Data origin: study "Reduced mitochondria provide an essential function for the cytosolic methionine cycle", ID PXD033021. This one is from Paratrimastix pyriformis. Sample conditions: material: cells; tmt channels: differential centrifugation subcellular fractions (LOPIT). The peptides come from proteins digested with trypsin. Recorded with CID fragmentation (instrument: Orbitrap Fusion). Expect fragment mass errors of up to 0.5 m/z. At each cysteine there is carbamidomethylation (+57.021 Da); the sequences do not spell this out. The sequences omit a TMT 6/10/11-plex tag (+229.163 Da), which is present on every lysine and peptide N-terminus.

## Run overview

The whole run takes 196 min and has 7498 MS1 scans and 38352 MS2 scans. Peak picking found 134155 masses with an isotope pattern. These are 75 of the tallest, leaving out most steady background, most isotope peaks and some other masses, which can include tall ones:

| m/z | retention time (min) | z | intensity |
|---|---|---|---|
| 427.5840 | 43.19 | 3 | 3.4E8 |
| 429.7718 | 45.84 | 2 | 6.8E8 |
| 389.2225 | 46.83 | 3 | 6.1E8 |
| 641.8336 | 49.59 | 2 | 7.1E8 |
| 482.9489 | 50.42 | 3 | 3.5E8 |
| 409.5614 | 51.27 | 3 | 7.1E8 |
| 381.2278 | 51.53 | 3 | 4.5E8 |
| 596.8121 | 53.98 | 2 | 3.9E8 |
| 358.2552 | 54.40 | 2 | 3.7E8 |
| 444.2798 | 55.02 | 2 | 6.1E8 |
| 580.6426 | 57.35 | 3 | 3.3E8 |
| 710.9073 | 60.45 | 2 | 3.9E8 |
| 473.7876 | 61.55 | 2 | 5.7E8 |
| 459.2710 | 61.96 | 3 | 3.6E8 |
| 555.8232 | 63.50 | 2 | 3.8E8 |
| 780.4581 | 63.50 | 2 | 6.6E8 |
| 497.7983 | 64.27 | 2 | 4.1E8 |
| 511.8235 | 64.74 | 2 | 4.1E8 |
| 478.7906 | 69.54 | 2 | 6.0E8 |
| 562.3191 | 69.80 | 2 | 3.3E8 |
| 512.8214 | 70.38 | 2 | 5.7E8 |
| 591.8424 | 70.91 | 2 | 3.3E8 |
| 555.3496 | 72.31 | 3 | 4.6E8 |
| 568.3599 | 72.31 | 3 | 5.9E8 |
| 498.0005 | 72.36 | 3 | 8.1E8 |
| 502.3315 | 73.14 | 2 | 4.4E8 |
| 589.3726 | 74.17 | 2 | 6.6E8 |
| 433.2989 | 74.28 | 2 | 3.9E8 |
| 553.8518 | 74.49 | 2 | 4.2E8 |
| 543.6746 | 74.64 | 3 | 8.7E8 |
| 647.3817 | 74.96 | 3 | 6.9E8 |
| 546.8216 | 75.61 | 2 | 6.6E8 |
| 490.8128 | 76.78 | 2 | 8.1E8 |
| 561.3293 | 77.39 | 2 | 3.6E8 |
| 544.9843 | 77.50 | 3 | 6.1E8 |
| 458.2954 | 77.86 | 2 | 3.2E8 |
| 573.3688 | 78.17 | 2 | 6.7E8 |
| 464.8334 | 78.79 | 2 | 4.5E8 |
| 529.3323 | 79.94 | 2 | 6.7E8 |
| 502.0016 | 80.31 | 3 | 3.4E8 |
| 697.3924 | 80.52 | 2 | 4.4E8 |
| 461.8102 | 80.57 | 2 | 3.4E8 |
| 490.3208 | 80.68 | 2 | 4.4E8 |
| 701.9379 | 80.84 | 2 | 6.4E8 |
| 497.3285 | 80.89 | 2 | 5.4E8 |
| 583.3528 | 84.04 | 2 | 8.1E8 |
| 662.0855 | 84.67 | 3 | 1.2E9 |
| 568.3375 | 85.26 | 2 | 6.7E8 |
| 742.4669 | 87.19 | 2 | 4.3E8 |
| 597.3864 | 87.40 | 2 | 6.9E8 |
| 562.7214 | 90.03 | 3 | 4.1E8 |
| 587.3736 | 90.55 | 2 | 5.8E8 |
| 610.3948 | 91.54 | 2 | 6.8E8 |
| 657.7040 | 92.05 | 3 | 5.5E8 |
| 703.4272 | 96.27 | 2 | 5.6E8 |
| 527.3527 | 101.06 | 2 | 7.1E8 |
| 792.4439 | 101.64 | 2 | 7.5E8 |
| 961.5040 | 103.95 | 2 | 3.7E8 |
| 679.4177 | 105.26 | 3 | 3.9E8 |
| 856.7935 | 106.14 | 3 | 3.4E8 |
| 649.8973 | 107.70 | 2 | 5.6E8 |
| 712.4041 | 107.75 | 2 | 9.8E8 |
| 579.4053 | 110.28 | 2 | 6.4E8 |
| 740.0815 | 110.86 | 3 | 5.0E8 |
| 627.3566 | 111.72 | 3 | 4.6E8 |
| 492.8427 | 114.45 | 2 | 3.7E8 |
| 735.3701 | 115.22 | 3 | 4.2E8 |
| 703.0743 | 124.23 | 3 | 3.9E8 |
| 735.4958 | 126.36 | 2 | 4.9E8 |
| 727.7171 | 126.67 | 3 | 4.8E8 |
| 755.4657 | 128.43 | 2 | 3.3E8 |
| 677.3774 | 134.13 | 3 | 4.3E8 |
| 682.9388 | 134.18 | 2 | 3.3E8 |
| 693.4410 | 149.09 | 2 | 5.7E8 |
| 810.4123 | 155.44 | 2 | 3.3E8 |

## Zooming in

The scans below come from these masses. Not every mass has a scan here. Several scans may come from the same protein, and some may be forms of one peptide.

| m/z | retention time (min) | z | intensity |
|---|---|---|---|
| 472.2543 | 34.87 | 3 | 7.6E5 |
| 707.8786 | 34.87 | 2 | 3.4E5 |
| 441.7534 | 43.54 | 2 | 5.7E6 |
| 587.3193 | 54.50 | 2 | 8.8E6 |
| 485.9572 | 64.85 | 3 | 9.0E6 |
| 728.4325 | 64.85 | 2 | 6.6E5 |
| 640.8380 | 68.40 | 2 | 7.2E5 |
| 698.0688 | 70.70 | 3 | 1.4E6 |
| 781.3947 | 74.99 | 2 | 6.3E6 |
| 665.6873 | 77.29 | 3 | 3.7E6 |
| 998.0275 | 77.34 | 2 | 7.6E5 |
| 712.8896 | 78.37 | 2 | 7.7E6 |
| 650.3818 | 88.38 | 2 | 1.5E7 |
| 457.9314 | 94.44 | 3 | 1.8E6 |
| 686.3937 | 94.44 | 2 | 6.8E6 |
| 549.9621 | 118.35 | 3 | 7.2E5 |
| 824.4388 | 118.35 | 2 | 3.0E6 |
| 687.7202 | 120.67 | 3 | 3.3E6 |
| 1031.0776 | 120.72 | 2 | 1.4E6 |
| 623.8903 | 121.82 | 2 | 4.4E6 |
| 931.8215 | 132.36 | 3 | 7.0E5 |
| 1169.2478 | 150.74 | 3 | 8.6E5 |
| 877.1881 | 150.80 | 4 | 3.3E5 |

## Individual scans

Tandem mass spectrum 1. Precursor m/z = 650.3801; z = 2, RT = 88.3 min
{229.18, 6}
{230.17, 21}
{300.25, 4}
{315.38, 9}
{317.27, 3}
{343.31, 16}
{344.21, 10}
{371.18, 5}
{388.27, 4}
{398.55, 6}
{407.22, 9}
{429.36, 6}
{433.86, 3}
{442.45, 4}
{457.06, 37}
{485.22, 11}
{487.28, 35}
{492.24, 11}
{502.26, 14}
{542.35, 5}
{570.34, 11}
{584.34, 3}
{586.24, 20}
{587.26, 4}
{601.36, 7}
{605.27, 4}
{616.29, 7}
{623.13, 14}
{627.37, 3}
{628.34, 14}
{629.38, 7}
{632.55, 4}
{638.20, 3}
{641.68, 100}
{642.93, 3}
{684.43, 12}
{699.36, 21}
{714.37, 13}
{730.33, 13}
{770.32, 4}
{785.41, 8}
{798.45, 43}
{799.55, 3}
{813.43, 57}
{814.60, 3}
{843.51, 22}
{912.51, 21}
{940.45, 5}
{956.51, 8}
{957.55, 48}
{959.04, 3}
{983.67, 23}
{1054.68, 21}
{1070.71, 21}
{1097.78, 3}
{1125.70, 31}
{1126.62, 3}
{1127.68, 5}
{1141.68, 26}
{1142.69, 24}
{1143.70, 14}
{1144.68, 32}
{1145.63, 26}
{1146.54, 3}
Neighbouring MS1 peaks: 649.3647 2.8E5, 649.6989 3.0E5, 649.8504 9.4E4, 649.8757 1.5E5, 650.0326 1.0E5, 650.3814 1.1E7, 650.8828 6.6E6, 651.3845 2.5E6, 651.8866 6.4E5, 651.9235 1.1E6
Candidate peptides:
  LNLNEVAAAR | 0.99
Source protein: Uncharacterized protein (PAPYR_6897, A0ABQ8UGV2)
Assignments:
{229.18, 6} [y2-NH3]
{230.17, 21} [unknown]
{300.25, 4} [unknown]
{315.38, 9} [a1]
{317.27, 3} [y3]
{343.31, 16} [b1]
{344.21, 10} [unknown]
{371.18, 5} [y4-NH3]
{388.27, 4} [y4]
{398.55, 6} [unknown]
{407.22, 9} [unknown]
{429.36, 6} [a2]
{433.86, 3} [unknown]
{442.45, 4} [unknown]
{457.06, 37} [b2]
{485.22, 11} [unknown]
{487.28, 35} [y5]
{492.24, 11} [unknown]
{502.26, 14} [unknown]
{542.35, 5} [a3]
{570.34, 11} [b3]
{584.34, 3} [unknown]
{586.24, 20} [unknown]
{587.26, 4} [unknown]
{601.36, 7} [unknown]
{605.27, 4} [unknown]
{616.29, 7} [y6]
{623.13, 14} [unknown]
{627.37, 3} [unknown]
{628.34, 14} [unknown]
{629.38, 7} [unknown]
{632.55, 4} [unknown]
{638.20, 3} [unknown]
{641.68, 100} [parent-H2O^2+]
{642.93, 3} [unknown]
{684.43, 12} [b4]
{699.36, 21} [unknown]
{714.37, 13} [unknown]
{730.33, 13} [y7]
{770.32, 4} [unknown]
{785.41, 8} [a5]
{798.45, 43} [unknown]
{799.55, 3} [unknown]
{813.43, 57} [b5]
{814.60, 3} [b5 isotope]
{843.51, 22} [y8]
{912.51, 21} [b6]
{940.45, 5} [y9-NH3]
{956.51, 8} [unknown]
{957.55, 48} [y9]
{959.04, 3} [unknown]
{983.67, 23} [b7]
{1054.68, 21} [b8]
{1070.71, 21} [unknown]
{1097.78, 3} [a9]
{1125.70, 31} [b9]
{1126.62, 3} [b9 isotope]
{1127.68, 5} [unknown]
{1141.68, 26} [unknown]
{1142.69, 24} [unknown]
{1143.70, 14} [unknown]
{1144.68, 32} [unknown]
{1145.63, 26} [unknown]
{1146.54, 3} [unknown]

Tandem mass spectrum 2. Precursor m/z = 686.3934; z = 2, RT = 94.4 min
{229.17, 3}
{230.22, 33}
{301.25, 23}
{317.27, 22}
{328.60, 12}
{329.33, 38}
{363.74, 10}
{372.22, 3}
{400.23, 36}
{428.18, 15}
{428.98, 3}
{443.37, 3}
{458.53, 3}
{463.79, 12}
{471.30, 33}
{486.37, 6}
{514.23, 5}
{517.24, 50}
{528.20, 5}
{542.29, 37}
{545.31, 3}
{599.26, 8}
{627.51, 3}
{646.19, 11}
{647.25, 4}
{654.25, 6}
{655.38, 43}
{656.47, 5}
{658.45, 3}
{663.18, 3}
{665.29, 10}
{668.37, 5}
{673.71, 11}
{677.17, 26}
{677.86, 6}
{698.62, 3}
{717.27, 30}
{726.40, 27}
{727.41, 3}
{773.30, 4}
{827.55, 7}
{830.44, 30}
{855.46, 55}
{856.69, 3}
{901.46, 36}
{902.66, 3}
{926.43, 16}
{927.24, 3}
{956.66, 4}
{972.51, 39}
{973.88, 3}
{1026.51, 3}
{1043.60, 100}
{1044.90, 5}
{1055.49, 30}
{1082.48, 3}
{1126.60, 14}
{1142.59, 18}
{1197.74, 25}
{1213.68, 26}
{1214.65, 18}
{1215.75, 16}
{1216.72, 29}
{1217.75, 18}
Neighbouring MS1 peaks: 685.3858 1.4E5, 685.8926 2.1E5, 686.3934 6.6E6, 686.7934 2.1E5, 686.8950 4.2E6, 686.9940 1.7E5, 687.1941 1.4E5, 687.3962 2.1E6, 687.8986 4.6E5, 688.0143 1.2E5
Candidate peptides:
  VAAALAEAEAAR | 0.99
Source protein: Uncharacterized protein (PAPYR_6897, A0ABQ8UGV2)
Assignments:
{229.17, 3} [y2-NH3]
{230.22, 33} [unknown]
{301.25, 23} [a1]
{317.27, 22} [y3]
{328.60, 12} [unknown]
{329.33, 38} [b1]
{363.74, 10} [unknown]
{372.22, 3} [a2]
{400.23, 36} [b2]
{428.18, 15} [y4-H2O]
{428.98, 3} [y4-H2O isotope]
{443.37, 3} [a3]
{458.53, 3} [unknown]
{463.79, 12} [unknown]
{471.30, 33} [b3]
{486.37, 6} [unknown]
{514.23, 5} [a4]
{517.24, 50} [y5]
{528.20, 5} [unknown]
{542.29, 37} [b4]
{545.31, 3} [unknown]
{599.26, 8} [unknown]
{627.51, 3} [a5]
{646.19, 11} [y6]
{647.25, 4} [y6 isotope]
{654.25, 6} [unknown]
{655.38, 43} [b5]
{656.47, 5} [b5 isotope]
{658.45, 3} [unknown]
{663.18, 3} [unknown]
{665.29, 10} [unknown]
{668.37, 5} [unknown]
{673.71, 11} [unknown]
{677.17, 26} [parent-H2O^2+]
{677.86, 6} [unknown]
{698.62, 3} [unknown]
{717.27, 30} [y7]
{726.40, 27} [b6]
{727.41, 3} [b6 isotope]
{773.30, 4} [unknown]
{827.55, 7} [a7]
{830.44, 30} [y8]
{855.46, 55} [b7]
{856.69, 3} [unknown]
{901.46, 36} [y9]
{902.66, 3} [unknown]
{926.43, 16} [b8]
{927.24, 3} [b8 isotope]
{956.66, 4} [unknown]
{972.51, 39} [y10]
{973.88, 3} [unknown]
{1026.51, 3} [y11-NH3]
{1043.60, 100} [y11]
{1044.90, 5} [unknown]
{1055.49, 30} [b9]
{1082.48, 3} [unknown]
{1126.60, 14} [b10]
{1142.59, 18} [unknown]
{1197.74, 25} [b11]
{1213.68, 26} [unknown]
{1214.65, 18} [unknown]
{1215.75, 16} [unknown]
{1216.72, 29} [unknown]
{1217.75, 18} [unknown]

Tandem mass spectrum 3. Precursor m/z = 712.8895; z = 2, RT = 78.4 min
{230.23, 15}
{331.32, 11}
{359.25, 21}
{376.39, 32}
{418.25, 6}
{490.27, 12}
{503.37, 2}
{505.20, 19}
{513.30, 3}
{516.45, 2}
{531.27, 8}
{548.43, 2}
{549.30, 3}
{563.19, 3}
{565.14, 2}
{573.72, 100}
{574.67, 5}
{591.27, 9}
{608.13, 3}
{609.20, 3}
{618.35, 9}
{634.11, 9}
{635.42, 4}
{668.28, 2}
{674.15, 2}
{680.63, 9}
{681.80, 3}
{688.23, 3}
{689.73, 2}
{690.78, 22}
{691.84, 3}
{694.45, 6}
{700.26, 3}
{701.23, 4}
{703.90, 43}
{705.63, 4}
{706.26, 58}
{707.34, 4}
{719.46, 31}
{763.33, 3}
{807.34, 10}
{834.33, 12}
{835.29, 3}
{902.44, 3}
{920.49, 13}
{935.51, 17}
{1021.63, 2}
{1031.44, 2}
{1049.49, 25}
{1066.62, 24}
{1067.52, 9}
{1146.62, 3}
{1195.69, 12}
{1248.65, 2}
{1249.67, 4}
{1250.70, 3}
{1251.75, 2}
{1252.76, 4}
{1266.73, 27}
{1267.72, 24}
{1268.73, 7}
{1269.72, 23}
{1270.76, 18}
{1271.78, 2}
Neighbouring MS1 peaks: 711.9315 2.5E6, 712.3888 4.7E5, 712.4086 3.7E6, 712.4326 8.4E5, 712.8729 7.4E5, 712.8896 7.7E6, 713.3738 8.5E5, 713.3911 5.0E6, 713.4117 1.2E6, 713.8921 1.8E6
Candidate peptides:
  EMTDTLEK | 0.99
Source protein: Uncharacterized protein (PAPYR_6897, A0ABQ8UGV2)
Assignments:
{230.23, 15} [unknown]
{331.32, 11} [a1]
{359.25, 21} [b1]
{376.39, 32} [y1]
{418.25, 6} [unknown]
{490.27, 12} [b2]
{503.37, 2} [unknown]
{505.20, 19} [y2]
{513.30, 3} [unknown]
{516.45, 2} [unknown]
{531.27, 8} [unknown]
{548.43, 2} [unknown]
{549.30, 3} [unknown]
{563.19, 3} [unknown]
{565.14, 2} [unknown]
{573.72, 100} [unknown]
{574.67, 5} [unknown]
{591.27, 9} [b3]
{608.13, 3} [unknown]
{609.20, 3} [unknown]
{618.35, 9} [y3]
{634.11, 9} [unknown]
{635.42, 4} [unknown]
{668.28, 2} [unknown]
{674.15, 2} [unknown]
{680.63, 9} [unknown]
{681.80, 3} [unknown]
{688.23, 3} [b4-H2O]
{689.73, 2} [unknown]
{690.78, 22} [unknown]
{691.84, 3} [unknown]
{694.45, 6} [unknown]
{700.26, 3} [unknown]
{701.23, 4} [unknown]
{703.90, 43} [parent-H2O^2+]
{705.63, 4} [unknown]
{706.26, 58} [b4]
{707.34, 4} [b4 isotope]
{719.46, 31} [y4]
{763.33, 3} [unknown]
{807.34, 10} [b5]
{834.33, 12} [y5]
{835.29, 3} [y5 isotope]
{902.44, 3} [b6-H2O]
{920.49, 13} [b6]
{935.51, 17} [y6]
{1021.63, 2} [unknown]
{1031.44, 2} [b7-H2O]
{1049.49, 25} [b7]
{1066.62, 24} [y7]
{1067.52, 9} [y7 isotope]
{1146.62, 3} [unknown]
{1195.69, 12} [unknown]
{1248.65, 2} [unknown]
{1249.67, 4} [unknown]
{1250.70, 3} [unknown]
{1251.75, 2} [unknown]
{1252.76, 4} [unknown]
{1266.73, 27} [unknown]
{1267.72, 24} [unknown]
{1268.73, 7} [unknown]
{1269.72, 23} [unknown]
{1270.76, 18} [unknown]
{1271.78, 2} [unknown]

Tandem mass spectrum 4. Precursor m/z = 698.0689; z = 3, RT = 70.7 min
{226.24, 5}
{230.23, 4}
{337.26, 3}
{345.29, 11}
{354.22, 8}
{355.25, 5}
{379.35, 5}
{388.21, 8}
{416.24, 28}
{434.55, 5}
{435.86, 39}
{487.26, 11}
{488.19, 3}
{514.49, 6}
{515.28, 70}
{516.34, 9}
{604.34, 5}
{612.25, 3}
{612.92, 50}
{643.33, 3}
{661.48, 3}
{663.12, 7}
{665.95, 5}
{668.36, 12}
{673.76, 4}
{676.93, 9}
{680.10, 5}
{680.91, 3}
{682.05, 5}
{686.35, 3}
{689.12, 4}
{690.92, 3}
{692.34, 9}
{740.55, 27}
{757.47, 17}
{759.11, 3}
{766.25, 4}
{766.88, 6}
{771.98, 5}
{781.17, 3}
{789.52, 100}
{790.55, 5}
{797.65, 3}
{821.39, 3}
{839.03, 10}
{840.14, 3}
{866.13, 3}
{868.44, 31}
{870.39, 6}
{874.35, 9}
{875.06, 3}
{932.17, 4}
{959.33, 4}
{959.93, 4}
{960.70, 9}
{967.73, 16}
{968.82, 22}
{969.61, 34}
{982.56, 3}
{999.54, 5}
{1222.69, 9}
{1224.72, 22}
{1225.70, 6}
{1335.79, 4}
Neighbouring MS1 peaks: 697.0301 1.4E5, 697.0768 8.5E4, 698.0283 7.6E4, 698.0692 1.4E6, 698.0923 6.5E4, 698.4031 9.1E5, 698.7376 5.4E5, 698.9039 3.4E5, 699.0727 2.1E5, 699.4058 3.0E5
Candidate peptides:
  DAVPQQPGAELPQKR | 0.99
Source protein: S-adenosylmethionine-dependent methyltransferase (PAPYR_994, A0ABQ8UTB0)
Assignments:
{226.24, 5} [unknown]
{230.23, 4} [unknown]
{337.26, 3} [unknown]
{345.29, 11} [b1]
{354.22, 8} [unknown]
{355.25, 5} [unknown]
{379.35, 5} [y4^2+]
{388.21, 8} [a2]
{416.24, 28} [b2]
{434.55, 5} [unknown]
{435.86, 39} [y5^2+]
{487.26, 11} [a3]
{488.19, 3} [unknown]
{514.49, 6} [unknown]
{515.28, 70} [b3]
{516.34, 9} [b3 isotope]
{604.34, 5} [unknown]
{612.25, 3} [unknown]
{612.92, 50} [y9^2+]
{643.33, 3} [unknown]
{661.48, 3} [unknown]
{663.12, 7} [unknown]
{665.95, 5} [unknown]
{668.36, 12} [unknown]
{673.76, 4} [unknown]
{676.93, 9} [y10^2+]
{680.10, 5} [unknown]
{680.91, 3} [unknown]
{682.05, 5} [unknown]
{686.35, 3} [unknown]
{689.12, 4} [unknown]
{690.92, 3} [unknown]
{692.34, 9} [parent-H2O^3+]
{740.55, 27} [b5 or y4-NH3]
{757.47, 17} [y4]
{759.11, 3} [unknown]
{766.25, 4} [unknown]
{766.88, 6} [unknown]
{771.98, 5} [b13-H2O^2+]
{781.17, 3} [unknown]
{789.52, 100} [y12^2+]
{790.55, 5} [unknown]
{797.65, 3} [unknown]
{821.39, 3} [unknown]
{839.03, 10} [y13^2+]
{840.14, 3} [unknown]
{866.13, 3} [unknown]
{868.44, 31} [b6]
{870.39, 6} [unknown]
{874.35, 9} [y14^2+]
{875.06, 3} [unknown]
{932.17, 4} [unknown]
{959.33, 4} [unknown]
{959.93, 4} [unknown]
{960.70, 9} [unknown]
{967.73, 16} [unknown]
{968.82, 22} [unknown]
{969.61, 34} [unknown]
{982.56, 3} [y6-NH3]
{999.54, 5} [y6]
{1222.69, 9} [b10]
{1224.72, 22} [y9]
{1225.70, 6} [y9 isotope]
{1335.79, 4} [unknown]

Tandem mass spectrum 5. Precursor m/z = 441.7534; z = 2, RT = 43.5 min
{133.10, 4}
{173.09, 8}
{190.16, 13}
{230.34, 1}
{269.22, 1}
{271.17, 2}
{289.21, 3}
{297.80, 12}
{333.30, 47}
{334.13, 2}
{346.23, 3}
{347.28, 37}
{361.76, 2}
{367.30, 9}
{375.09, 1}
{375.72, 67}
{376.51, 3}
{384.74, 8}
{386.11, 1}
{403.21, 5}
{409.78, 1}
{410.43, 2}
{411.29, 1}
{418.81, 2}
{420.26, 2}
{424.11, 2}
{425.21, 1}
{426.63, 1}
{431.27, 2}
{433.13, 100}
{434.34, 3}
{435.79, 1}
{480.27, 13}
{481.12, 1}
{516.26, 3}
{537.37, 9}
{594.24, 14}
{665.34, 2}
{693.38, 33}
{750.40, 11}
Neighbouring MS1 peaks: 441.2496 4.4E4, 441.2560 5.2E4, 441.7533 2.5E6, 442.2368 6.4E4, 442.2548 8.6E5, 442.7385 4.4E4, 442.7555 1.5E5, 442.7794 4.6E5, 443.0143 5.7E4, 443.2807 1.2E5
Candidate peptides:
  HIGGVGN | 0.99
Source protein: Emp24/gp25L/p24 family protein (PAPYR_7325, A0ABQ8UFQ6)
Assignments:
{133.10, 4} [y1]
{173.09, 8} [y2-NH3]
{190.16, 13} [y2]
{230.34, 1} [unknown]
{269.22, 1} [unknown]
{271.17, 2} [unknown]
{289.21, 3} [y3]
{297.80, 12} [b4^2+]
{333.30, 47} [unknown]
{334.13, 2} [unknown]
{346.23, 3} [y4]
{347.28, 37} [b5^2+]
{361.76, 2} [unknown]
{367.30, 9} [b1]
{375.09, 1} [unknown]
{375.72, 67} [b6^2+]
{376.51, 3} [unknown]
{384.74, 8} [unknown]
{386.11, 1} [unknown]
{403.21, 5} [y5]
{409.78, 1} [unknown]
{410.43, 2} [unknown]
{411.29, 1} [unknown]
{418.81, 2} [unknown]
{420.26, 2} [unknown]
{424.11, 2} [unknown]
{425.21, 1} [unknown]
{426.63, 1} [unknown]
{431.27, 2} [unknown]
{433.13, 100} [parent-H2O^2+]
{434.34, 3} [unknown]
{435.79, 1} [unknown]
{480.27, 13} [b2]
{481.12, 1} [b2 isotope]
{516.26, 3} [y6]
{537.37, 9} [b3]
{594.24, 14} [b4]
{665.34, 2} [unknown]
{693.38, 33} [b5]
{750.40, 11} [b6]

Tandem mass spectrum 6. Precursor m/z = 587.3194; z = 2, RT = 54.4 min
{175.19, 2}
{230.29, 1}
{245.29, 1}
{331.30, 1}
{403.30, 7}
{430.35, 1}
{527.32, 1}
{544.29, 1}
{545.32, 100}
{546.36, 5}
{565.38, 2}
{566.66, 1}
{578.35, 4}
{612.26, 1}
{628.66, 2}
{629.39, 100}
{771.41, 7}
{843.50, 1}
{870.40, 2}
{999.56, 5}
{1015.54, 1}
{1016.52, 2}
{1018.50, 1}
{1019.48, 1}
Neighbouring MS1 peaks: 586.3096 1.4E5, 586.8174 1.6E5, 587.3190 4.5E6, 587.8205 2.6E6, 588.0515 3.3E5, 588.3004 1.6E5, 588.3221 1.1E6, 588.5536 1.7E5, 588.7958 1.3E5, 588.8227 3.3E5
Candidate peptides:
  TVDPEVER | 0.99
Source protein: Uncharacterized protein (PAPYR_6897, A0ABQ8UGV2)
Assignments:
{175.19, 2} [y1]
{230.29, 1} [unknown]
{245.29, 1} [unknown]
{331.30, 1} [b1]
{403.30, 7} [y3]
{430.35, 1} [b2]
{527.32, 1} [b3-H2O]
{544.29, 1} [unknown]
{545.32, 100} [b3]
{546.36, 5} [b3 isotope]
{565.38, 2} [unknown]
{566.66, 1} [unknown]
{578.35, 4} [parent-H2O^2+]
{612.26, 1} [unknown]
{628.66, 2} [unknown]
{629.39, 100} [y5]
{771.41, 7} [b5]
{843.50, 1} [unknown]
{870.40, 2} [b6]
{999.56, 5} [b7]
{1015.54, 1} [unknown]
{1016.52, 2} [unknown]
{1018.50, 1} [unknown]
{1019.48, 1} [unknown]

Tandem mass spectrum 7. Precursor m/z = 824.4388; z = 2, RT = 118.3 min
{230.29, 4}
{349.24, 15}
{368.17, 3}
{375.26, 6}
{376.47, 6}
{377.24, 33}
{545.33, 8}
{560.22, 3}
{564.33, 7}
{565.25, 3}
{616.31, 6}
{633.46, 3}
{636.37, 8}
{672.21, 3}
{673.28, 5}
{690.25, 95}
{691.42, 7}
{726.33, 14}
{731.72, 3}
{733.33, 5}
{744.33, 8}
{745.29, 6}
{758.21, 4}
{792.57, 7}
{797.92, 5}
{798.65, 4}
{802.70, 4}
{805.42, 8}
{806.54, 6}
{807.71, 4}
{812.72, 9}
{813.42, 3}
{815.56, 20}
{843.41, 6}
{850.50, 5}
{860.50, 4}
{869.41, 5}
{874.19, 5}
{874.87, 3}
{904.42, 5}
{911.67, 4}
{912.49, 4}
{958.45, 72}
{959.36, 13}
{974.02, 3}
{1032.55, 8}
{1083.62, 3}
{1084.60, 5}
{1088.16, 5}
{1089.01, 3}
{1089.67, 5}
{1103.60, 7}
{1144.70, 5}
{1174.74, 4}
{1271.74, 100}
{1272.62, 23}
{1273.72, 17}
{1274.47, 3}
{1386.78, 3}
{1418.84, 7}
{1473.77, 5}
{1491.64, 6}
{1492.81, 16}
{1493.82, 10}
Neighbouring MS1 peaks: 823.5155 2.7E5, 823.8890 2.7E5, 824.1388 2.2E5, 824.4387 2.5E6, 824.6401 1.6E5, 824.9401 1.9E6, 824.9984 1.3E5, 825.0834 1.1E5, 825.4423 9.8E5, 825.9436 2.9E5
Candidate peptides:
  FPAAQVDWEISR | 0.99
Source protein: S-adenosylmethionine-dependent methyltransferase (PAPYR_994, A0ABQ8UTB0)
Assignments:
{230.29, 4} [unknown]
{349.24, 15} [a1]
{368.17, 3} [unknown]
{375.26, 6} [y3]
{376.47, 6} [unknown]
{377.24, 33} [b1]
{545.33, 8} [b3]
{560.22, 3} [unknown]
{564.33, 7} [unknown]
{565.25, 3} [unknown]
{616.31, 6} [b4]
{633.46, 3} [unknown]
{636.37, 8} [y11^2+]
{672.21, 3} [unknown]
{673.28, 5} [y5-NH3]
{690.25, 95} [y5]
{691.42, 7} [y5 isotope]
{726.33, 14} [b5-H2O]
{731.72, 3} [unknown]
{733.33, 5} [unknown]
{744.33, 8} [b5]
{745.29, 6} [unknown]
{758.21, 4} [unknown]
{792.57, 7} [unknown]
{797.92, 5} [unknown]
{798.65, 4} [unknown]
{802.70, 4} [unknown]
{805.42, 8} [y6]
{806.54, 6} [unknown]
{807.71, 4} [unknown]
{812.72, 9} [unknown]
{813.42, 3} [unknown]
{815.56, 20} [parent-H2O^2+]
{843.41, 6} [b6]
{850.50, 5} [unknown]
{860.50, 4} [unknown]
{869.41, 5} [unknown]
{874.19, 5} [unknown]
{874.87, 3} [unknown]
{904.42, 5} [y7]
{911.67, 4} [unknown]
{912.49, 4} [unknown]
{958.45, 72} [b7]
{959.36, 13} [b7 isotope]
{974.02, 3} [unknown]
{1032.55, 8} [y8]
{1083.62, 3} [unknown]
{1084.60, 5} [unknown]
{1088.16, 5} [unknown]
{1089.01, 3} [unknown]
{1089.67, 5} [unknown]
{1103.60, 7} [y9]
{1144.70, 5} [b8]
{1174.74, 4} [y10]
{1271.74, 100} [y11]
{1272.62, 23} [y11 isotope]
{1273.72, 17} [unknown]
{1274.47, 3} [unknown]
{1386.78, 3} [b10]
{1418.84, 7} [unknown]
{1473.77, 5} [b11]
{1491.64, 6} [unknown]
{1492.81, 16} [unknown]
{1493.82, 10} [unknown]

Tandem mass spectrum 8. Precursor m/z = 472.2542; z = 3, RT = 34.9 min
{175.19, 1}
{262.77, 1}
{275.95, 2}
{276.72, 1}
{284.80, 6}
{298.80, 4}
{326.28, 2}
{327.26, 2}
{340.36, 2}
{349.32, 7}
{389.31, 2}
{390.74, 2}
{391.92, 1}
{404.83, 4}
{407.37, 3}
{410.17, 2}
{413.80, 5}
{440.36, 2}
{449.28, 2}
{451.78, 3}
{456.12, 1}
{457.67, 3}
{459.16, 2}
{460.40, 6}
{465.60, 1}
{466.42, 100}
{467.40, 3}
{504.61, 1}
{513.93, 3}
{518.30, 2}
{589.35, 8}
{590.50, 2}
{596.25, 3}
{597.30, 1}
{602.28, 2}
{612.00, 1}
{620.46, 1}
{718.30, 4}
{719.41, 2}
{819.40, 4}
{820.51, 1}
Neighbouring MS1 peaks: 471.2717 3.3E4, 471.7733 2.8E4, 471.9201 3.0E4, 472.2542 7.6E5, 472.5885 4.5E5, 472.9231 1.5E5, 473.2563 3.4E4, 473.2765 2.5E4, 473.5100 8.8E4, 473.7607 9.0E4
Candidate peptides:
  QTHTEAELTR | 0.99
Source protein: Uncharacterized protein (PAPYR_6897, A0ABQ8UGV2)
Assignments:
{175.19, 1} [unknown]
{262.77, 1} [unknown]
{275.95, 2} [unknown]
{276.72, 1} [unknown]
{284.80, 6} [unknown]
{298.80, 4} [b3^2+]
{326.28, 2} [unknown]
{327.26, 2} [unknown]
{340.36, 2} [unknown]
{349.32, 7} [b4^2+]
{389.31, 2} [y3]
{390.74, 2} [unknown]
{391.92, 1} [unknown]
{404.83, 4} [b5-H2O^2+]
{407.37, 3} [unknown]
{410.17, 2} [unknown]
{413.80, 5} [b5^2+]
{440.36, 2} [unknown]
{449.28, 2} [b6^2+]
{451.78, 3} [unknown]
{456.12, 1} [unknown]
{457.67, 3} [unknown]
{459.16, 2} [unknown]
{460.40, 6} [unknown]
{465.60, 1} [unknown]
{466.42, 100} [parent-H2O^3+]
{467.40, 3} [unknown]
{504.61, 1} [unknown]
{513.93, 3} [b7^2+]
{518.30, 2} [y4]
{589.35, 8} [y5]
{590.50, 2} [y5 isotope]
{596.25, 3} [b3]
{597.30, 1} [b3 isotope]
{602.28, 2} [unknown]
{612.00, 1} [unknown]
{620.46, 1} [unknown]
{718.30, 4} [y6]
{719.41, 2} [y6 isotope]
{819.40, 4} [y7]
{820.51, 1} [y7 isotope]

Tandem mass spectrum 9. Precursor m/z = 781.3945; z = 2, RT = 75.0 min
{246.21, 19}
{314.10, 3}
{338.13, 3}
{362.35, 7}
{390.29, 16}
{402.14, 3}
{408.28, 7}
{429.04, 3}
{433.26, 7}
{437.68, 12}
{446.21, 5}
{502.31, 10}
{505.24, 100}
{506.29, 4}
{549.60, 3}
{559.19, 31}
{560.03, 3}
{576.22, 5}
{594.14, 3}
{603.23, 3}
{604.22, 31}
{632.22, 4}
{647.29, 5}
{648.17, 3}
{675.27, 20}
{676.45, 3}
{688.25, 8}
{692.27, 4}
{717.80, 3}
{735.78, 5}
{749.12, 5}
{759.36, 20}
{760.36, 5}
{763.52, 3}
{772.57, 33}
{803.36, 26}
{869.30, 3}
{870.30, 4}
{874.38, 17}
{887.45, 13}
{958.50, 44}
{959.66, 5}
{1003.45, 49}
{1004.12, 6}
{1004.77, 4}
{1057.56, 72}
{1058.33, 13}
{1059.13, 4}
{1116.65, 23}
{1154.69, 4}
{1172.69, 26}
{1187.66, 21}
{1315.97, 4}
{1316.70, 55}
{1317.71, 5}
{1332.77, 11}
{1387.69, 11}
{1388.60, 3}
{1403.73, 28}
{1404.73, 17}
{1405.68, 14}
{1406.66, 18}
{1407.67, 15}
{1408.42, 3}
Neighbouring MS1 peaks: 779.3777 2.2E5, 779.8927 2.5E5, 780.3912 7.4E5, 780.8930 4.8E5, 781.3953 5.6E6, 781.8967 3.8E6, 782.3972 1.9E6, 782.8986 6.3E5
Candidate peptides:
  CDVAQAELAEAR | 0.99
Source protein: Uncharacterized protein (PAPYR_6897, A0ABQ8UGV2)
Assignments:
{246.21, 19} [y2]
{314.10, 3} [unknown]
{338.13, 3} [unknown]
{362.35, 7} [a1]
{390.29, 16} [b1]
{402.14, 3} [unknown]
{408.28, 7} [unknown]
{429.04, 3} [unknown]
{433.26, 7} [unknown]
{437.68, 12} [unknown]
{446.21, 5} [y4]
{502.31, 10} [unknown]
{505.24, 100} [b2]
{506.29, 4} [b2 isotope]
{549.60, 3} [unknown]
{559.19, 31} [y5]
{560.03, 3} [y5 isotope]
{576.22, 5} [a3]
{594.14, 3} [unknown]
{603.23, 3} [unknown]
{604.22, 31} [b3]
{632.22, 4} [unknown]
{647.29, 5} [a4]
{648.17, 3} [unknown]
{675.27, 20} [b4]
{676.45, 3} [b4 isotope]
{688.25, 8} [y6]
{692.27, 4} [unknown]
{717.80, 3} [unknown]
{735.78, 5} [unknown]
{749.12, 5} [unknown]
{759.36, 20} [y7]
{760.36, 5} [y7 isotope]
{763.52, 3} [unknown]
{772.57, 33} [parent-H2O^2+]
{803.36, 26} [b5]
{869.30, 3} [y8-H2O]
{870.30, 4} [y8-NH3]
{874.38, 17} [b6]
{887.45, 13} [y8]
{958.50, 44} [y9]
{959.66, 5} [y9 isotope]
{1003.45, 49} [b7]
{1004.12, 6} [unknown]
{1004.77, 4} [unknown]
{1057.56, 72} [y10]
{1058.33, 13} [unknown]
{1059.13, 4} [unknown]
{1116.65, 23} [b8]
{1154.69, 4} [y11-H2O]
{1172.69, 26} [y11]
{1187.66, 21} [b9]
{1315.97, 4} [unknown]
{1316.70, 55} [b10]
{1317.71, 5} [b10 isotope]
{1332.77, 11} [unknown]
{1387.69, 11} [b11]
{1388.60, 3} [b11 isotope]
{1403.73, 28} [unknown]
{1404.73, 17} [unknown]
{1405.68, 14} [unknown]
{1406.66, 18} [unknown]
{1407.67, 15} [unknown]
{1408.42, 3} [unknown]

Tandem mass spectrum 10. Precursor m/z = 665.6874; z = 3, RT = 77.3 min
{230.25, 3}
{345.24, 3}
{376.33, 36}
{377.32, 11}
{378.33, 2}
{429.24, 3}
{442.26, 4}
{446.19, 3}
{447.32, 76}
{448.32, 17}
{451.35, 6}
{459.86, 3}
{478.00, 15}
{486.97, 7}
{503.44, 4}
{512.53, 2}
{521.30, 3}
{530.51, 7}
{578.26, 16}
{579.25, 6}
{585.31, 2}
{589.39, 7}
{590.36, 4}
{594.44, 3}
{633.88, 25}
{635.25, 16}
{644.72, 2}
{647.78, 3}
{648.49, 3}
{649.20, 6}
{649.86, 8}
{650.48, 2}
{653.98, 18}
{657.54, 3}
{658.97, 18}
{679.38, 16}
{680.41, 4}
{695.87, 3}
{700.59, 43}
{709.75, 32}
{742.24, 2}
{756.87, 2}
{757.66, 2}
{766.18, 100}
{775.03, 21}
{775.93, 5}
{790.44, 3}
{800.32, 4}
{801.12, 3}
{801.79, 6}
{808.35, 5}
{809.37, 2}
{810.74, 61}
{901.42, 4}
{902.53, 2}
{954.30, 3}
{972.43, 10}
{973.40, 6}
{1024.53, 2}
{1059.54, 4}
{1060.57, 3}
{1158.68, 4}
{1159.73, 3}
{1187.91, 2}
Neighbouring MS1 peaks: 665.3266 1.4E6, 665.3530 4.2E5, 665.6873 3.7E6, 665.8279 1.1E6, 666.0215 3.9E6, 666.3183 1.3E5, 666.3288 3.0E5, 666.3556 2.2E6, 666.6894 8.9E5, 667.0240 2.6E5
Candidate peptides:
  LAEEQTASQETMAK | 0.99
Source protein: Uncharacterized protein (PAPYR_6897, A0ABQ8UGV2)
Assignments:
{230.25, 3} [unknown]
{345.24, 3} [unknown]
{376.33, 36} [y1]
{377.32, 11} [y1 isotope]
{378.33, 2} [unknown]
{429.24, 3} [y2-H2O]
{442.26, 4} [unknown]
{446.19, 3} [unknown]
{447.32, 76} [y2]
{448.32, 17} [y2 isotope]
{451.35, 6} [unknown]
{459.86, 3} [unknown]
{478.00, 15} [b7-H2O^2+]
{486.97, 7} [unknown]
{503.44, 4} [unknown]
{512.53, 2} [y7^2+]
{521.30, 3} [unknown]
{530.51, 7} [unknown]
{578.26, 16} [y3]
{579.25, 6} [y3 isotope]
{585.31, 2} [unknown]
{589.39, 7} [unknown]
{590.36, 4} [unknown]
{594.44, 3} [b9^2+]
{633.88, 25} [unknown]
{635.25, 16} [unknown]
{644.72, 2} [unknown]
{647.78, 3} [unknown]
{648.49, 3} [unknown]
{649.20, 6} [unknown]
{649.86, 8} [unknown]
{650.48, 2} [unknown]
{653.98, 18} [unknown]
{657.54, 3} [unknown]
{658.97, 18} [b10^2+]
{679.38, 16} [y4]
{680.41, 4} [y4 isotope]
{695.87, 3} [unknown]
{700.59, 43} [b11-H2O^2+]
{709.75, 32} [b11^2+]
{742.24, 2} [unknown]
{756.87, 2} [unknown]
{757.66, 2} [unknown]
{766.18, 100} [b12-H2O^2+]
{775.03, 21} [b12^2+]
{775.93, 5} [unknown]
{790.44, 3} [y5-H2O]
{800.32, 4} [b5]
{801.12, 3} [unknown]
{801.79, 6} [unknown]
{808.35, 5} [y5]
{809.37, 2} [y5 isotope]
{810.74, 61} [b13^2+]
{901.42, 4} [b6]
{902.53, 2} [b6 isotope]
{954.30, 3} [unknown]
{972.43, 10} [b7]
{973.40, 6} [b7 isotope]
{1024.53, 2} [unknown]
{1059.54, 4} [b8]
{1060.57, 3} [b8 isotope]
{1158.68, 4} [unknown]
{1159.73, 3} [unknown]
{1187.91, 2} [unknown]

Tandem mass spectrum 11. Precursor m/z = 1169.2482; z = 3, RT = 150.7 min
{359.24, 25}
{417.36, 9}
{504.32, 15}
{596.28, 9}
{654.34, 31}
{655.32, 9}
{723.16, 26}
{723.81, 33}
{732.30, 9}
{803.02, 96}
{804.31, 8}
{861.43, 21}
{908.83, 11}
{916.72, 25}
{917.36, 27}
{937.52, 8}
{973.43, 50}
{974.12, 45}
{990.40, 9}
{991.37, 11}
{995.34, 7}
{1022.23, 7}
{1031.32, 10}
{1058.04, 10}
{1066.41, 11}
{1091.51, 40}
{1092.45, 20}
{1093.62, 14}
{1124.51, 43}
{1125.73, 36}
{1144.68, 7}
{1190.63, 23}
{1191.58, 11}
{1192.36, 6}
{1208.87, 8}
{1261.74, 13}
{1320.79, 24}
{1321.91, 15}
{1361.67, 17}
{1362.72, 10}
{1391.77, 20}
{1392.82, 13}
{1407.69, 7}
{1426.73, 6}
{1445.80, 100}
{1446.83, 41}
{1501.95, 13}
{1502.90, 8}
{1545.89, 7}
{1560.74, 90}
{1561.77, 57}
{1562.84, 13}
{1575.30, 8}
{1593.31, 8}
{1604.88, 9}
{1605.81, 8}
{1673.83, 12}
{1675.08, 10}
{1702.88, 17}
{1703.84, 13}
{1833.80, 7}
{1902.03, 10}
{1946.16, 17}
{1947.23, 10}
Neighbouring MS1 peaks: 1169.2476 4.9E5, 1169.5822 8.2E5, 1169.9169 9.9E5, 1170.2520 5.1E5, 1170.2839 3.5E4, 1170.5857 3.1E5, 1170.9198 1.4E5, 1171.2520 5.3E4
Candidate peptides:
  EPPTPEDEPVANVDLLDPSAVTEEDLSLER | 0.99
Source protein: Sphingolipid transporter (PAPYR_5723, A0ABQ8UJC6)
Assignments:
{359.24, 25} [b1]
{417.36, 9} [y3]
{504.32, 15} [y4]
{596.28, 9} [y10^2+]
{654.34, 31} [b4]
{655.32, 9} [b4 isotope]
{723.16, 26} [unknown]
{723.81, 33} [y13^2+]
{732.30, 9} [y6]
{803.02, 96} [b13^2+]
{804.31, 8} [unknown]
{861.43, 21} [y7]
{908.83, 11} [unknown]
{916.72, 25} [unknown]
{917.36, 27} [b15^2+]
{937.52, 8} [unknown]
{973.43, 50} [b16^2+]
{974.12, 45} [unknown]
{990.40, 9} [y8]
{991.37, 11} [unknown]
{995.34, 7} [b7]
{1022.23, 7} [b17-H2O^2+]
{1031.32, 10} [b17^2+]
{1058.04, 10} [y19^2+]
{1066.41, 11} [unknown]
{1091.51, 40} [y9]
{1092.45, 20} [y9 isotope]
{1093.62, 14} [unknown]
{1124.51, 43} [b8]
{1125.73, 36} [unknown]
{1144.68, 7} [unknown]
{1190.63, 23} [y10]
{1191.58, 11} [unknown]
{1192.36, 6} [unknown]
{1208.87, 8} [unknown]
{1261.74, 13} [y11]
{1320.79, 24} [b10]
{1321.91, 15} [b10 isotope]
{1361.67, 17} [unknown]
{1362.72, 10} [unknown]
{1391.77, 20} [b11]
{1392.82, 13} [b11 isotope]
{1407.69, 7} [unknown]
{1426.73, 6} [y26^2+]
{1445.80, 100} [y13]
{1446.83, 41} [y13 isotope]
{1501.95, 13} [b26^2+]
{1502.90, 8} [unknown]
{1545.89, 7} [unknown]
{1560.74, 90} [y14]
{1561.77, 57} [y14 isotope]
{1562.84, 13} [unknown]
{1575.30, 8} [unknown]
{1593.31, 8} [unknown]
{1604.88, 9} [b13]
{1605.81, 8} [b13 isotope]
{1673.83, 12} [y15]
{1675.08, 10} [unknown]
{1702.88, 17} [b14-NH3]
{1703.84, 13} [b14-NH3 isotope]
{1833.80, 7} [unknown]
{1902.03, 10} [y17]
{1946.16, 17} [b16]
{1947.23, 10} [b16 isotope]

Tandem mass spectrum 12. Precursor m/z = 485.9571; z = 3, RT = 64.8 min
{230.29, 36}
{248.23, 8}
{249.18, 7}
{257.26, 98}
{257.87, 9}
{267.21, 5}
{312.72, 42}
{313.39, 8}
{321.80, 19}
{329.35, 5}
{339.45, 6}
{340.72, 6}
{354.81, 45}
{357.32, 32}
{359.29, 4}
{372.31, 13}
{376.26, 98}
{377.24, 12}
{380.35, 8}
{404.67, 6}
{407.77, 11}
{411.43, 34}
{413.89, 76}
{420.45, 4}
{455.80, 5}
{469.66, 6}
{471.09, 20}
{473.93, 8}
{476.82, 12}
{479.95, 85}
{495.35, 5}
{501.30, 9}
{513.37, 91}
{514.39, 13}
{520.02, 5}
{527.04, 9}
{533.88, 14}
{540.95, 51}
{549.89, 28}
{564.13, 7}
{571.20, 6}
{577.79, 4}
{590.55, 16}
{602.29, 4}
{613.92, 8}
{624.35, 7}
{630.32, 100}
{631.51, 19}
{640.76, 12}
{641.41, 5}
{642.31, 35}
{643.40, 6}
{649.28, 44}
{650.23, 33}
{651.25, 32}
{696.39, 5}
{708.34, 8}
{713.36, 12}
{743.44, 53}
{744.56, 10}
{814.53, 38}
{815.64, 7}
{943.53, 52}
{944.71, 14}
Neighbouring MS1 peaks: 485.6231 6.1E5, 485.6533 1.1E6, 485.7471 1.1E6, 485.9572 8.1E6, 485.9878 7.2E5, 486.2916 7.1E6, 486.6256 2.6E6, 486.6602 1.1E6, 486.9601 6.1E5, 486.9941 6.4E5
Candidate peptides:
  VTAELAEHK | 0.99
Source protein: Uncharacterized protein (PAPYR_6897, A0ABQ8UGV2)
Assignments:
{230.29, 36} [unknown]
{248.23, 8} [unknown]
{249.18, 7} [unknown]
{257.26, 98} [y2^2+]
{257.87, 9} [unknown]
{267.21, 5} [unknown]
{312.72, 42} [unknown]
{313.39, 8} [unknown]
{321.80, 19} [y3^2+]
{329.35, 5} [b1]
{339.45, 6} [unknown]
{340.72, 6} [unknown]
{354.81, 45} [unknown]
{357.32, 32} [y4^2+]
{359.29, 4} [y1-NH3]
{372.31, 13} [b5^2+]
{376.26, 98} [y1]
{377.24, 12} [y1 isotope]
{380.35, 8} [unknown]
{404.67, 6} [unknown]
{407.77, 11} [b6^2+]
{411.43, 34} [unknown]
{413.89, 76} [y5^2+]
{420.45, 4} [unknown]
{455.80, 5} [unknown]
{469.66, 6} [unknown]
{471.09, 20} [unknown]
{473.93, 8} [unknown]
{476.82, 12} [unknown]
{479.95, 85} [parent-H2O^3+]
{495.35, 5} [y2-H2O]
{501.30, 9} [b3]
{513.37, 91} [y2]
{514.39, 13} [y2 isotope]
{520.02, 5} [unknown]
{527.04, 9} [unknown]
{533.88, 14} [unknown]
{540.95, 51} [b8^2+]
{549.89, 28} [unknown]
{564.13, 7} [unknown]
{571.20, 6} [unknown]
{577.79, 4} [unknown]
{590.55, 16} [unknown]
{602.29, 4} [unknown]
{613.92, 8} [unknown]
{624.35, 7} [y3-H2O]
{630.32, 100} [b4]
{631.51, 19} [b4 isotope]
{640.76, 12} [unknown]
{641.41, 5} [unknown]
{642.31, 35} [y3]
{643.40, 6} [y3 isotope]
{649.28, 44} [unknown]
{650.23, 33} [unknown]
{651.25, 32} [unknown]
{696.39, 5} [y4-NH3]
{708.34, 8} [unknown]
{713.36, 12} [y4]
{743.44, 53} [b5]
{744.56, 10} [b5 isotope]
{814.53, 38} [b6]
{815.64, 7} [b6 isotope]
{943.53, 52} [b7]
{944.71, 14} [b7 isotope]

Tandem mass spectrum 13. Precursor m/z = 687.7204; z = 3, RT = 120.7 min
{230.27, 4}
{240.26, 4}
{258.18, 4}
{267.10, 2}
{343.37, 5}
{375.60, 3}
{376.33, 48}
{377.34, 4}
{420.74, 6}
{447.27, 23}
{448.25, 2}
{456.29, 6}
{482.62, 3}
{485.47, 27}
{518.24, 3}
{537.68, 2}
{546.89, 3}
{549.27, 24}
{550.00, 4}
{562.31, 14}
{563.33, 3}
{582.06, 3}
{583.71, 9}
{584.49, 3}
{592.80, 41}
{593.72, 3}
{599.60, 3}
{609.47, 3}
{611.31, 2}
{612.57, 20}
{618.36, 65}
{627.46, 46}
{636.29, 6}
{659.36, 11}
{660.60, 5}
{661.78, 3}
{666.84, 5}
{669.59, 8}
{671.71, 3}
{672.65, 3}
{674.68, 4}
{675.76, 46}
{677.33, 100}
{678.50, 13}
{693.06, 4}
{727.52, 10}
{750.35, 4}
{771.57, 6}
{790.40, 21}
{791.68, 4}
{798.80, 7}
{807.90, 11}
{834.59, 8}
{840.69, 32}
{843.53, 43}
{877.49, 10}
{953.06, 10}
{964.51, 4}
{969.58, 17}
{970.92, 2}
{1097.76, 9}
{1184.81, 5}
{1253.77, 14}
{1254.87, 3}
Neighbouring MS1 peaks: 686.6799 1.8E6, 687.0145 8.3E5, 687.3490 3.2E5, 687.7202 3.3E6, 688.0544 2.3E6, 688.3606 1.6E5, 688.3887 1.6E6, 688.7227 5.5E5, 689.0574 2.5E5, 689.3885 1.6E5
Candidate peptides:
  IIGVDIEQSSIDDAK | 0.99
Source protein: S-adenosylmethionine-dependent methyltransferase (PAPYR_994, A0ABQ8UTB0)
Assignments:
{230.27, 4} [unknown]
{240.26, 4} [unknown]
{258.18, 4} [unknown]
{267.10, 2} [unknown]
{343.37, 5} [b1]
{375.60, 3} [unknown]
{376.33, 48} [y1]
{377.34, 4} [y1 isotope]
{420.74, 6} [unknown]
{447.27, 23} [y2]
{448.25, 2} [y2 isotope]
{456.29, 6} [b2]
{482.62, 3} [unknown]
{485.47, 27} [b7^2+ or a3]
{518.24, 3} [unknown]
{537.68, 2} [unknown]
{546.89, 3} [y8^2+]
{549.27, 24} [b8^2+]
{550.00, 4} [unknown]
{562.31, 14} [y3]
{563.33, 3} [y3 isotope]
{582.06, 3} [unknown]
{583.71, 9} [b9-H2O^2+]
{584.49, 3} [unknown]
{592.80, 41} [b9^2+]
{593.72, 3} [unknown]
{599.60, 3} [unknown]
{609.47, 3} [unknown]
{611.31, 2} [y9^2+]
{612.57, 20} [b4]
{618.36, 65} [unknown]
{627.46, 46} [b10-H2O^2+]
{636.29, 6} [unknown]
{659.36, 11} [y4-H2O or y10-NH3^2+]
{660.60, 5} [unknown]
{661.78, 3} [unknown]
{666.84, 5} [unknown]
{669.59, 8} [unknown]
{671.71, 3} [unknown]
{672.65, 3} [unknown]
{674.68, 4} [unknown]
{675.76, 46} [unknown]
{677.33, 100} [y4]
{678.50, 13} [y4 isotope]
{693.06, 4} [b11^2+]
{727.52, 10} [b5]
{750.35, 4} [unknown]
{771.57, 6} [unknown]
{790.40, 21} [y5]
{791.68, 4} [unknown]
{798.80, 7} [unknown]
{807.90, 11} [b13^2+]
{834.59, 8} [b14-H2O^2+]
{840.69, 32} [b6]
{843.53, 43} [b14^2+]
{877.49, 10} [y6]
{953.06, 10} [unknown]
{964.51, 4} [y7]
{969.58, 17} [b7]
{970.92, 2} [unknown]
{1097.76, 9} [b8]
{1184.81, 5} [b9]
{1253.77, 14} [b10-H2O]
{1254.87, 3} [b10-H2O isotope]

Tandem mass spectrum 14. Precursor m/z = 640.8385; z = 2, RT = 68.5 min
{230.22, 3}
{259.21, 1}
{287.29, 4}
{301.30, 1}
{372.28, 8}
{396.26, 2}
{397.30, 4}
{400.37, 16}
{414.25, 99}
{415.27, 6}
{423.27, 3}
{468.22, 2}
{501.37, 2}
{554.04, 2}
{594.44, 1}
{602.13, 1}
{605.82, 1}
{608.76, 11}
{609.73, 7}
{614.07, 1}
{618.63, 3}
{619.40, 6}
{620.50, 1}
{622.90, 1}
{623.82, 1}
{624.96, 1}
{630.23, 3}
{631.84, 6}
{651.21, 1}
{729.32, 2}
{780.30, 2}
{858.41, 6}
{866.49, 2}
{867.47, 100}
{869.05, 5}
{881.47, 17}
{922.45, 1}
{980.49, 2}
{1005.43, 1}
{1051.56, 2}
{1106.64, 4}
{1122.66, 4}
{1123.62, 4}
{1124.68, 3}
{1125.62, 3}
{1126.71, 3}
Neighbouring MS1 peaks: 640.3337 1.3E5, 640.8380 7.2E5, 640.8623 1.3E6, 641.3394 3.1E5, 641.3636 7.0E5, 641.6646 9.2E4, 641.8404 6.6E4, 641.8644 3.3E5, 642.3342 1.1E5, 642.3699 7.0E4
Candidate peptides:
  AAEEVEFTR | 0.90
Source protein: Uncharacterized protein (PAPYR_6897, A0ABQ8UGV2)
Assignments:
{230.22, 3} [unknown]
{259.21, 1} [unknown]
{287.29, 4} [unknown]
{301.30, 1} [unknown]
{372.28, 8} [b2]
{396.26, 2} [unknown]
{397.30, 4} [unknown]
{400.37, 16} [unknown]
{414.25, 99} [unknown]
{415.27, 6} [unknown]
{423.27, 3} [y3]
{468.22, 2} [unknown]
{501.37, 2} [unknown]
{554.04, 2} [unknown]
{594.44, 1} [unknown]
{602.13, 1} [unknown]
{605.82, 1} [unknown]
{608.76, 11} [unknown]
{609.73, 7} [unknown]
{614.07, 1} [unknown]
{618.63, 3} [unknown]
{619.40, 6} [unknown]
{620.50, 1} [unknown]
{622.90, 1} [unknown]
{623.82, 1} [unknown]
{624.96, 1} [unknown]
{630.23, 3} [b4]
{631.84, 6} [parent-H2O^2+]
{651.21, 1} [unknown]
{729.32, 2} [b5]
{780.30, 2} [unknown]
{858.41, 6} [b6]
{866.49, 2} [unknown]
{867.47, 100} [unknown]
{869.05, 5} [unknown]
{881.47, 17} [unknown]
{922.45, 1} [unknown]
{980.49, 2} [unknown]
{1005.43, 1} [unknown]
{1051.56, 2} [unknown]
{1106.64, 4} [b8]
{1122.66, 4} [unknown]
{1123.62, 4} [unknown]
{1124.68, 3} [unknown]
{1125.62, 3} [unknown]
{1126.71, 3} [unknown]

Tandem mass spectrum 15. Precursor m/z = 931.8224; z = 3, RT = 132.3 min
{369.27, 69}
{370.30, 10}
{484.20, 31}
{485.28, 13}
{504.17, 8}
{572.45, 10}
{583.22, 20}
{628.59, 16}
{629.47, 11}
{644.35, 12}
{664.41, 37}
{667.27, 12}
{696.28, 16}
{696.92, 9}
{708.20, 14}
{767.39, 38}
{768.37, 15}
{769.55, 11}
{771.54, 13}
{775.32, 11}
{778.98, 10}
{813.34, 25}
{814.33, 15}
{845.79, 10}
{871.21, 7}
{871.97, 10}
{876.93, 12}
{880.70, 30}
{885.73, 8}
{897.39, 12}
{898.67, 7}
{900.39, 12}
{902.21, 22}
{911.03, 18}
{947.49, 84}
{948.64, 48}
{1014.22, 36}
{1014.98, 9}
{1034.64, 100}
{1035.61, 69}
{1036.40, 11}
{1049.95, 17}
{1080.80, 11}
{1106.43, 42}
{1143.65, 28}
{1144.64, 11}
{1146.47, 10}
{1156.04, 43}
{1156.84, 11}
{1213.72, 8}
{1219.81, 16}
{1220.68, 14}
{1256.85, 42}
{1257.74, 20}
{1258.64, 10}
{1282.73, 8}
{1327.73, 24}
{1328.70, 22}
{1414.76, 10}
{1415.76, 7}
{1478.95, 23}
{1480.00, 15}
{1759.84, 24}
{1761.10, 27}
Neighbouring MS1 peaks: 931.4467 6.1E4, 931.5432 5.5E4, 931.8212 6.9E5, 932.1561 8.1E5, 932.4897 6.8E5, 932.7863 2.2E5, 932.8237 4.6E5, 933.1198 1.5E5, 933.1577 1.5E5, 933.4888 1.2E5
Candidate peptides:
  AEDVMTAPVIASCGQPAVAIVDPPR | 0.99
Source protein: S-adenosylmethionine-dependent methyltransferase (PAPYR_994, A0ABQ8UTB0)
Assignments:
{369.27, 69} [y3]
{370.30, 10} [y3 isotope]
{484.20, 31} [y4]
{485.28, 13} [y4 isotope]
{504.17, 8} [unknown]
{572.45, 10} [b9^2+]
{583.22, 20} [y5]
{628.59, 16} [unknown]
{629.47, 11} [unknown]
{644.35, 12} [b4]
{664.41, 37} [b11^2+]
{667.27, 12} [unknown]
{696.28, 16} [y6]
{696.92, 9} [unknown]
{708.20, 14} [b12^2+]
{767.39, 38} [y7]
{768.37, 15} [y7 isotope]
{769.55, 11} [unknown]
{771.54, 13} [unknown]
{775.32, 11} [b5]
{778.98, 10} [b13-H2O^2+]
{813.34, 25} [unknown]
{814.33, 15} [unknown]
{845.79, 10} [unknown]
{871.21, 7} [b15-H2O^2+]
{871.97, 10} [unknown]
{876.93, 12} [unknown]
{880.70, 30} [b15^2+]
{885.73, 8} [unknown]
{897.39, 12} [unknown]
{898.67, 7} [unknown]
{900.39, 12} [unknown]
{902.21, 22} [unknown]
{911.03, 18} [unknown]
{947.49, 84} [b7]
{948.64, 48} [b7 isotope]
{1014.22, 36} [b18^2+]
{1014.98, 9} [unknown]
{1034.64, 100} [y10]
{1035.61, 69} [y10 isotope]
{1036.40, 11} [unknown]
{1049.95, 17} [b19^2+]
{1080.80, 11} [unknown]
{1106.43, 42} [b20^2+]
{1143.65, 28} [b9]
{1144.64, 11} [unknown]
{1146.47, 10} [unknown]
{1156.04, 43} [b21^2+]
{1156.84, 11} [unknown]
{1213.72, 8} [unknown]
{1219.81, 16} [y12]
{1220.68, 14} [y12 isotope]
{1256.85, 42} [b10]
{1257.74, 20} [b10 isotope]
{1258.64, 10} [unknown]
{1282.73, 8} [unknown]
{1327.73, 24} [b11]
{1328.70, 22} [b11 isotope]
{1414.76, 10} [b12]
{1415.76, 7} [b12 isotope]
{1478.95, 23} [unknown]
{1480.00, 15} [unknown]
{1759.84, 24} [b15]
{1761.10, 27} [unknown]

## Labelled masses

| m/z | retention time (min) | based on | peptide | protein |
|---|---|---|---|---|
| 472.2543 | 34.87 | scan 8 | QTHTEAELTR | Uncharacterized protein (A0ABQ8UGV2) |
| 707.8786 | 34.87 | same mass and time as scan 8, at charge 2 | QTHTEAELTR | Uncharacterized protein (A0ABQ8UGV2) |
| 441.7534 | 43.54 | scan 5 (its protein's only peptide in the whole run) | HIGGVGN | Emp24/gp25L/p24 family protein (A0ABQ8UFQ6) (rests on one peptide) |
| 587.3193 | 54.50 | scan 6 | TVDPEVER | Uncharacterized protein (A0ABQ8UGV2) |
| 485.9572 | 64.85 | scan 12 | VTAELAEHK | Uncharacterized protein (A0ABQ8UGV2) |
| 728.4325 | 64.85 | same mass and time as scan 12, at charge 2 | VTAELAEHK | Uncharacterized protein (A0ABQ8UGV2) |
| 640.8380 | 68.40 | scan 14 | AAEEVEFTR | Uncharacterized protein (A0ABQ8UGV2) |
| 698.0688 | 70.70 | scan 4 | DAVPQQPGAELPQKR | S-adenosylmethionine-dependent methyltransferase (A0ABQ8UTB0) |
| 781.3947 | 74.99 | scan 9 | CDVAQAELAEAR | Uncharacterized protein (A0ABQ8UGV2) |
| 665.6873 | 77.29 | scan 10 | LAEEQTASQETMAK | Uncharacterized protein (A0ABQ8UGV2) |
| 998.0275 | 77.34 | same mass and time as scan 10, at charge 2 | LAEEQTASQETMAK | Uncharacterized protein (A0ABQ8UGV2) |
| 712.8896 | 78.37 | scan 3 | EMTDTLEK | Uncharacterized protein (A0ABQ8UGV2) |
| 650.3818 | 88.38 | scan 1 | LNLNEVAAAR | Uncharacterized protein (A0ABQ8UGV2) |
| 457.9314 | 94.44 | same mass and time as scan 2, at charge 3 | VAAALAEAEAAR | Uncharacterized protein (A0ABQ8UGV2) |
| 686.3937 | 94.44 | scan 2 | VAAALAEAEAAR | Uncharacterized protein (A0ABQ8UGV2) |
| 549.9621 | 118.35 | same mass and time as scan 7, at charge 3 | FPAAQVDWEISR | S-adenosylmethionine-dependent methyltransferase (A0ABQ8UTB0) |
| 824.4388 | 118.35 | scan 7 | FPAAQVDWEISR | S-adenosylmethionine-dependent methyltransferase (A0ABQ8UTB0) |
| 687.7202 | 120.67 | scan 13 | IIGVDIEQSSIDDAK | S-adenosylmethionine-dependent methyltransferase (A0ABQ8UTB0) |
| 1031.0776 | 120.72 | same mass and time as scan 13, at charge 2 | IIGVDIEQSSIDDAK | S-adenosylmethionine-dependent methyltransferase (A0ABQ8UTB0) |
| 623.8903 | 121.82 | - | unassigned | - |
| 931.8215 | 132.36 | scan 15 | AEDVMTAPVIASCGQPAVAIVDPPR | S-adenosylmethionine-dependent methyltransferase (A0ABQ8UTB0) |
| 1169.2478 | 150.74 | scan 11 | EPPTPEDEPVANVDLLDPSAVTEEDLSLER | Sphingolipid transporter (A0ABQ8UJC6) |
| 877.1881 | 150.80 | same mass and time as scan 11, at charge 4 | EPPTPEDEPVANVDLLDPSAVTEEDLSLER | Sphingolipid transporter (A0ABQ8UJC6) |

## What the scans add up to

- Scans 1, 2, 3, 6, 8, 9, 10, 12 and 14: 9 peptides of Uncharacterized protein (PAPYR_6897, A0ABQ8UGV2). These scans cover residues 735-743, 1394-1401, 1489-1502, 1696-1703, 1706-1715, 1831-1842, 2026-2047 and 2092-2100 of its 2137 residues.
- Scans 4, 7, 13 and 15: 4 peptides of S-adenosylmethionine-dependent methyltransferase (PAPYR_994, A0ABQ8UTB0). These scans cover residues 145-159, 590-601, 841-855 and 873-897 of its 1026 residues.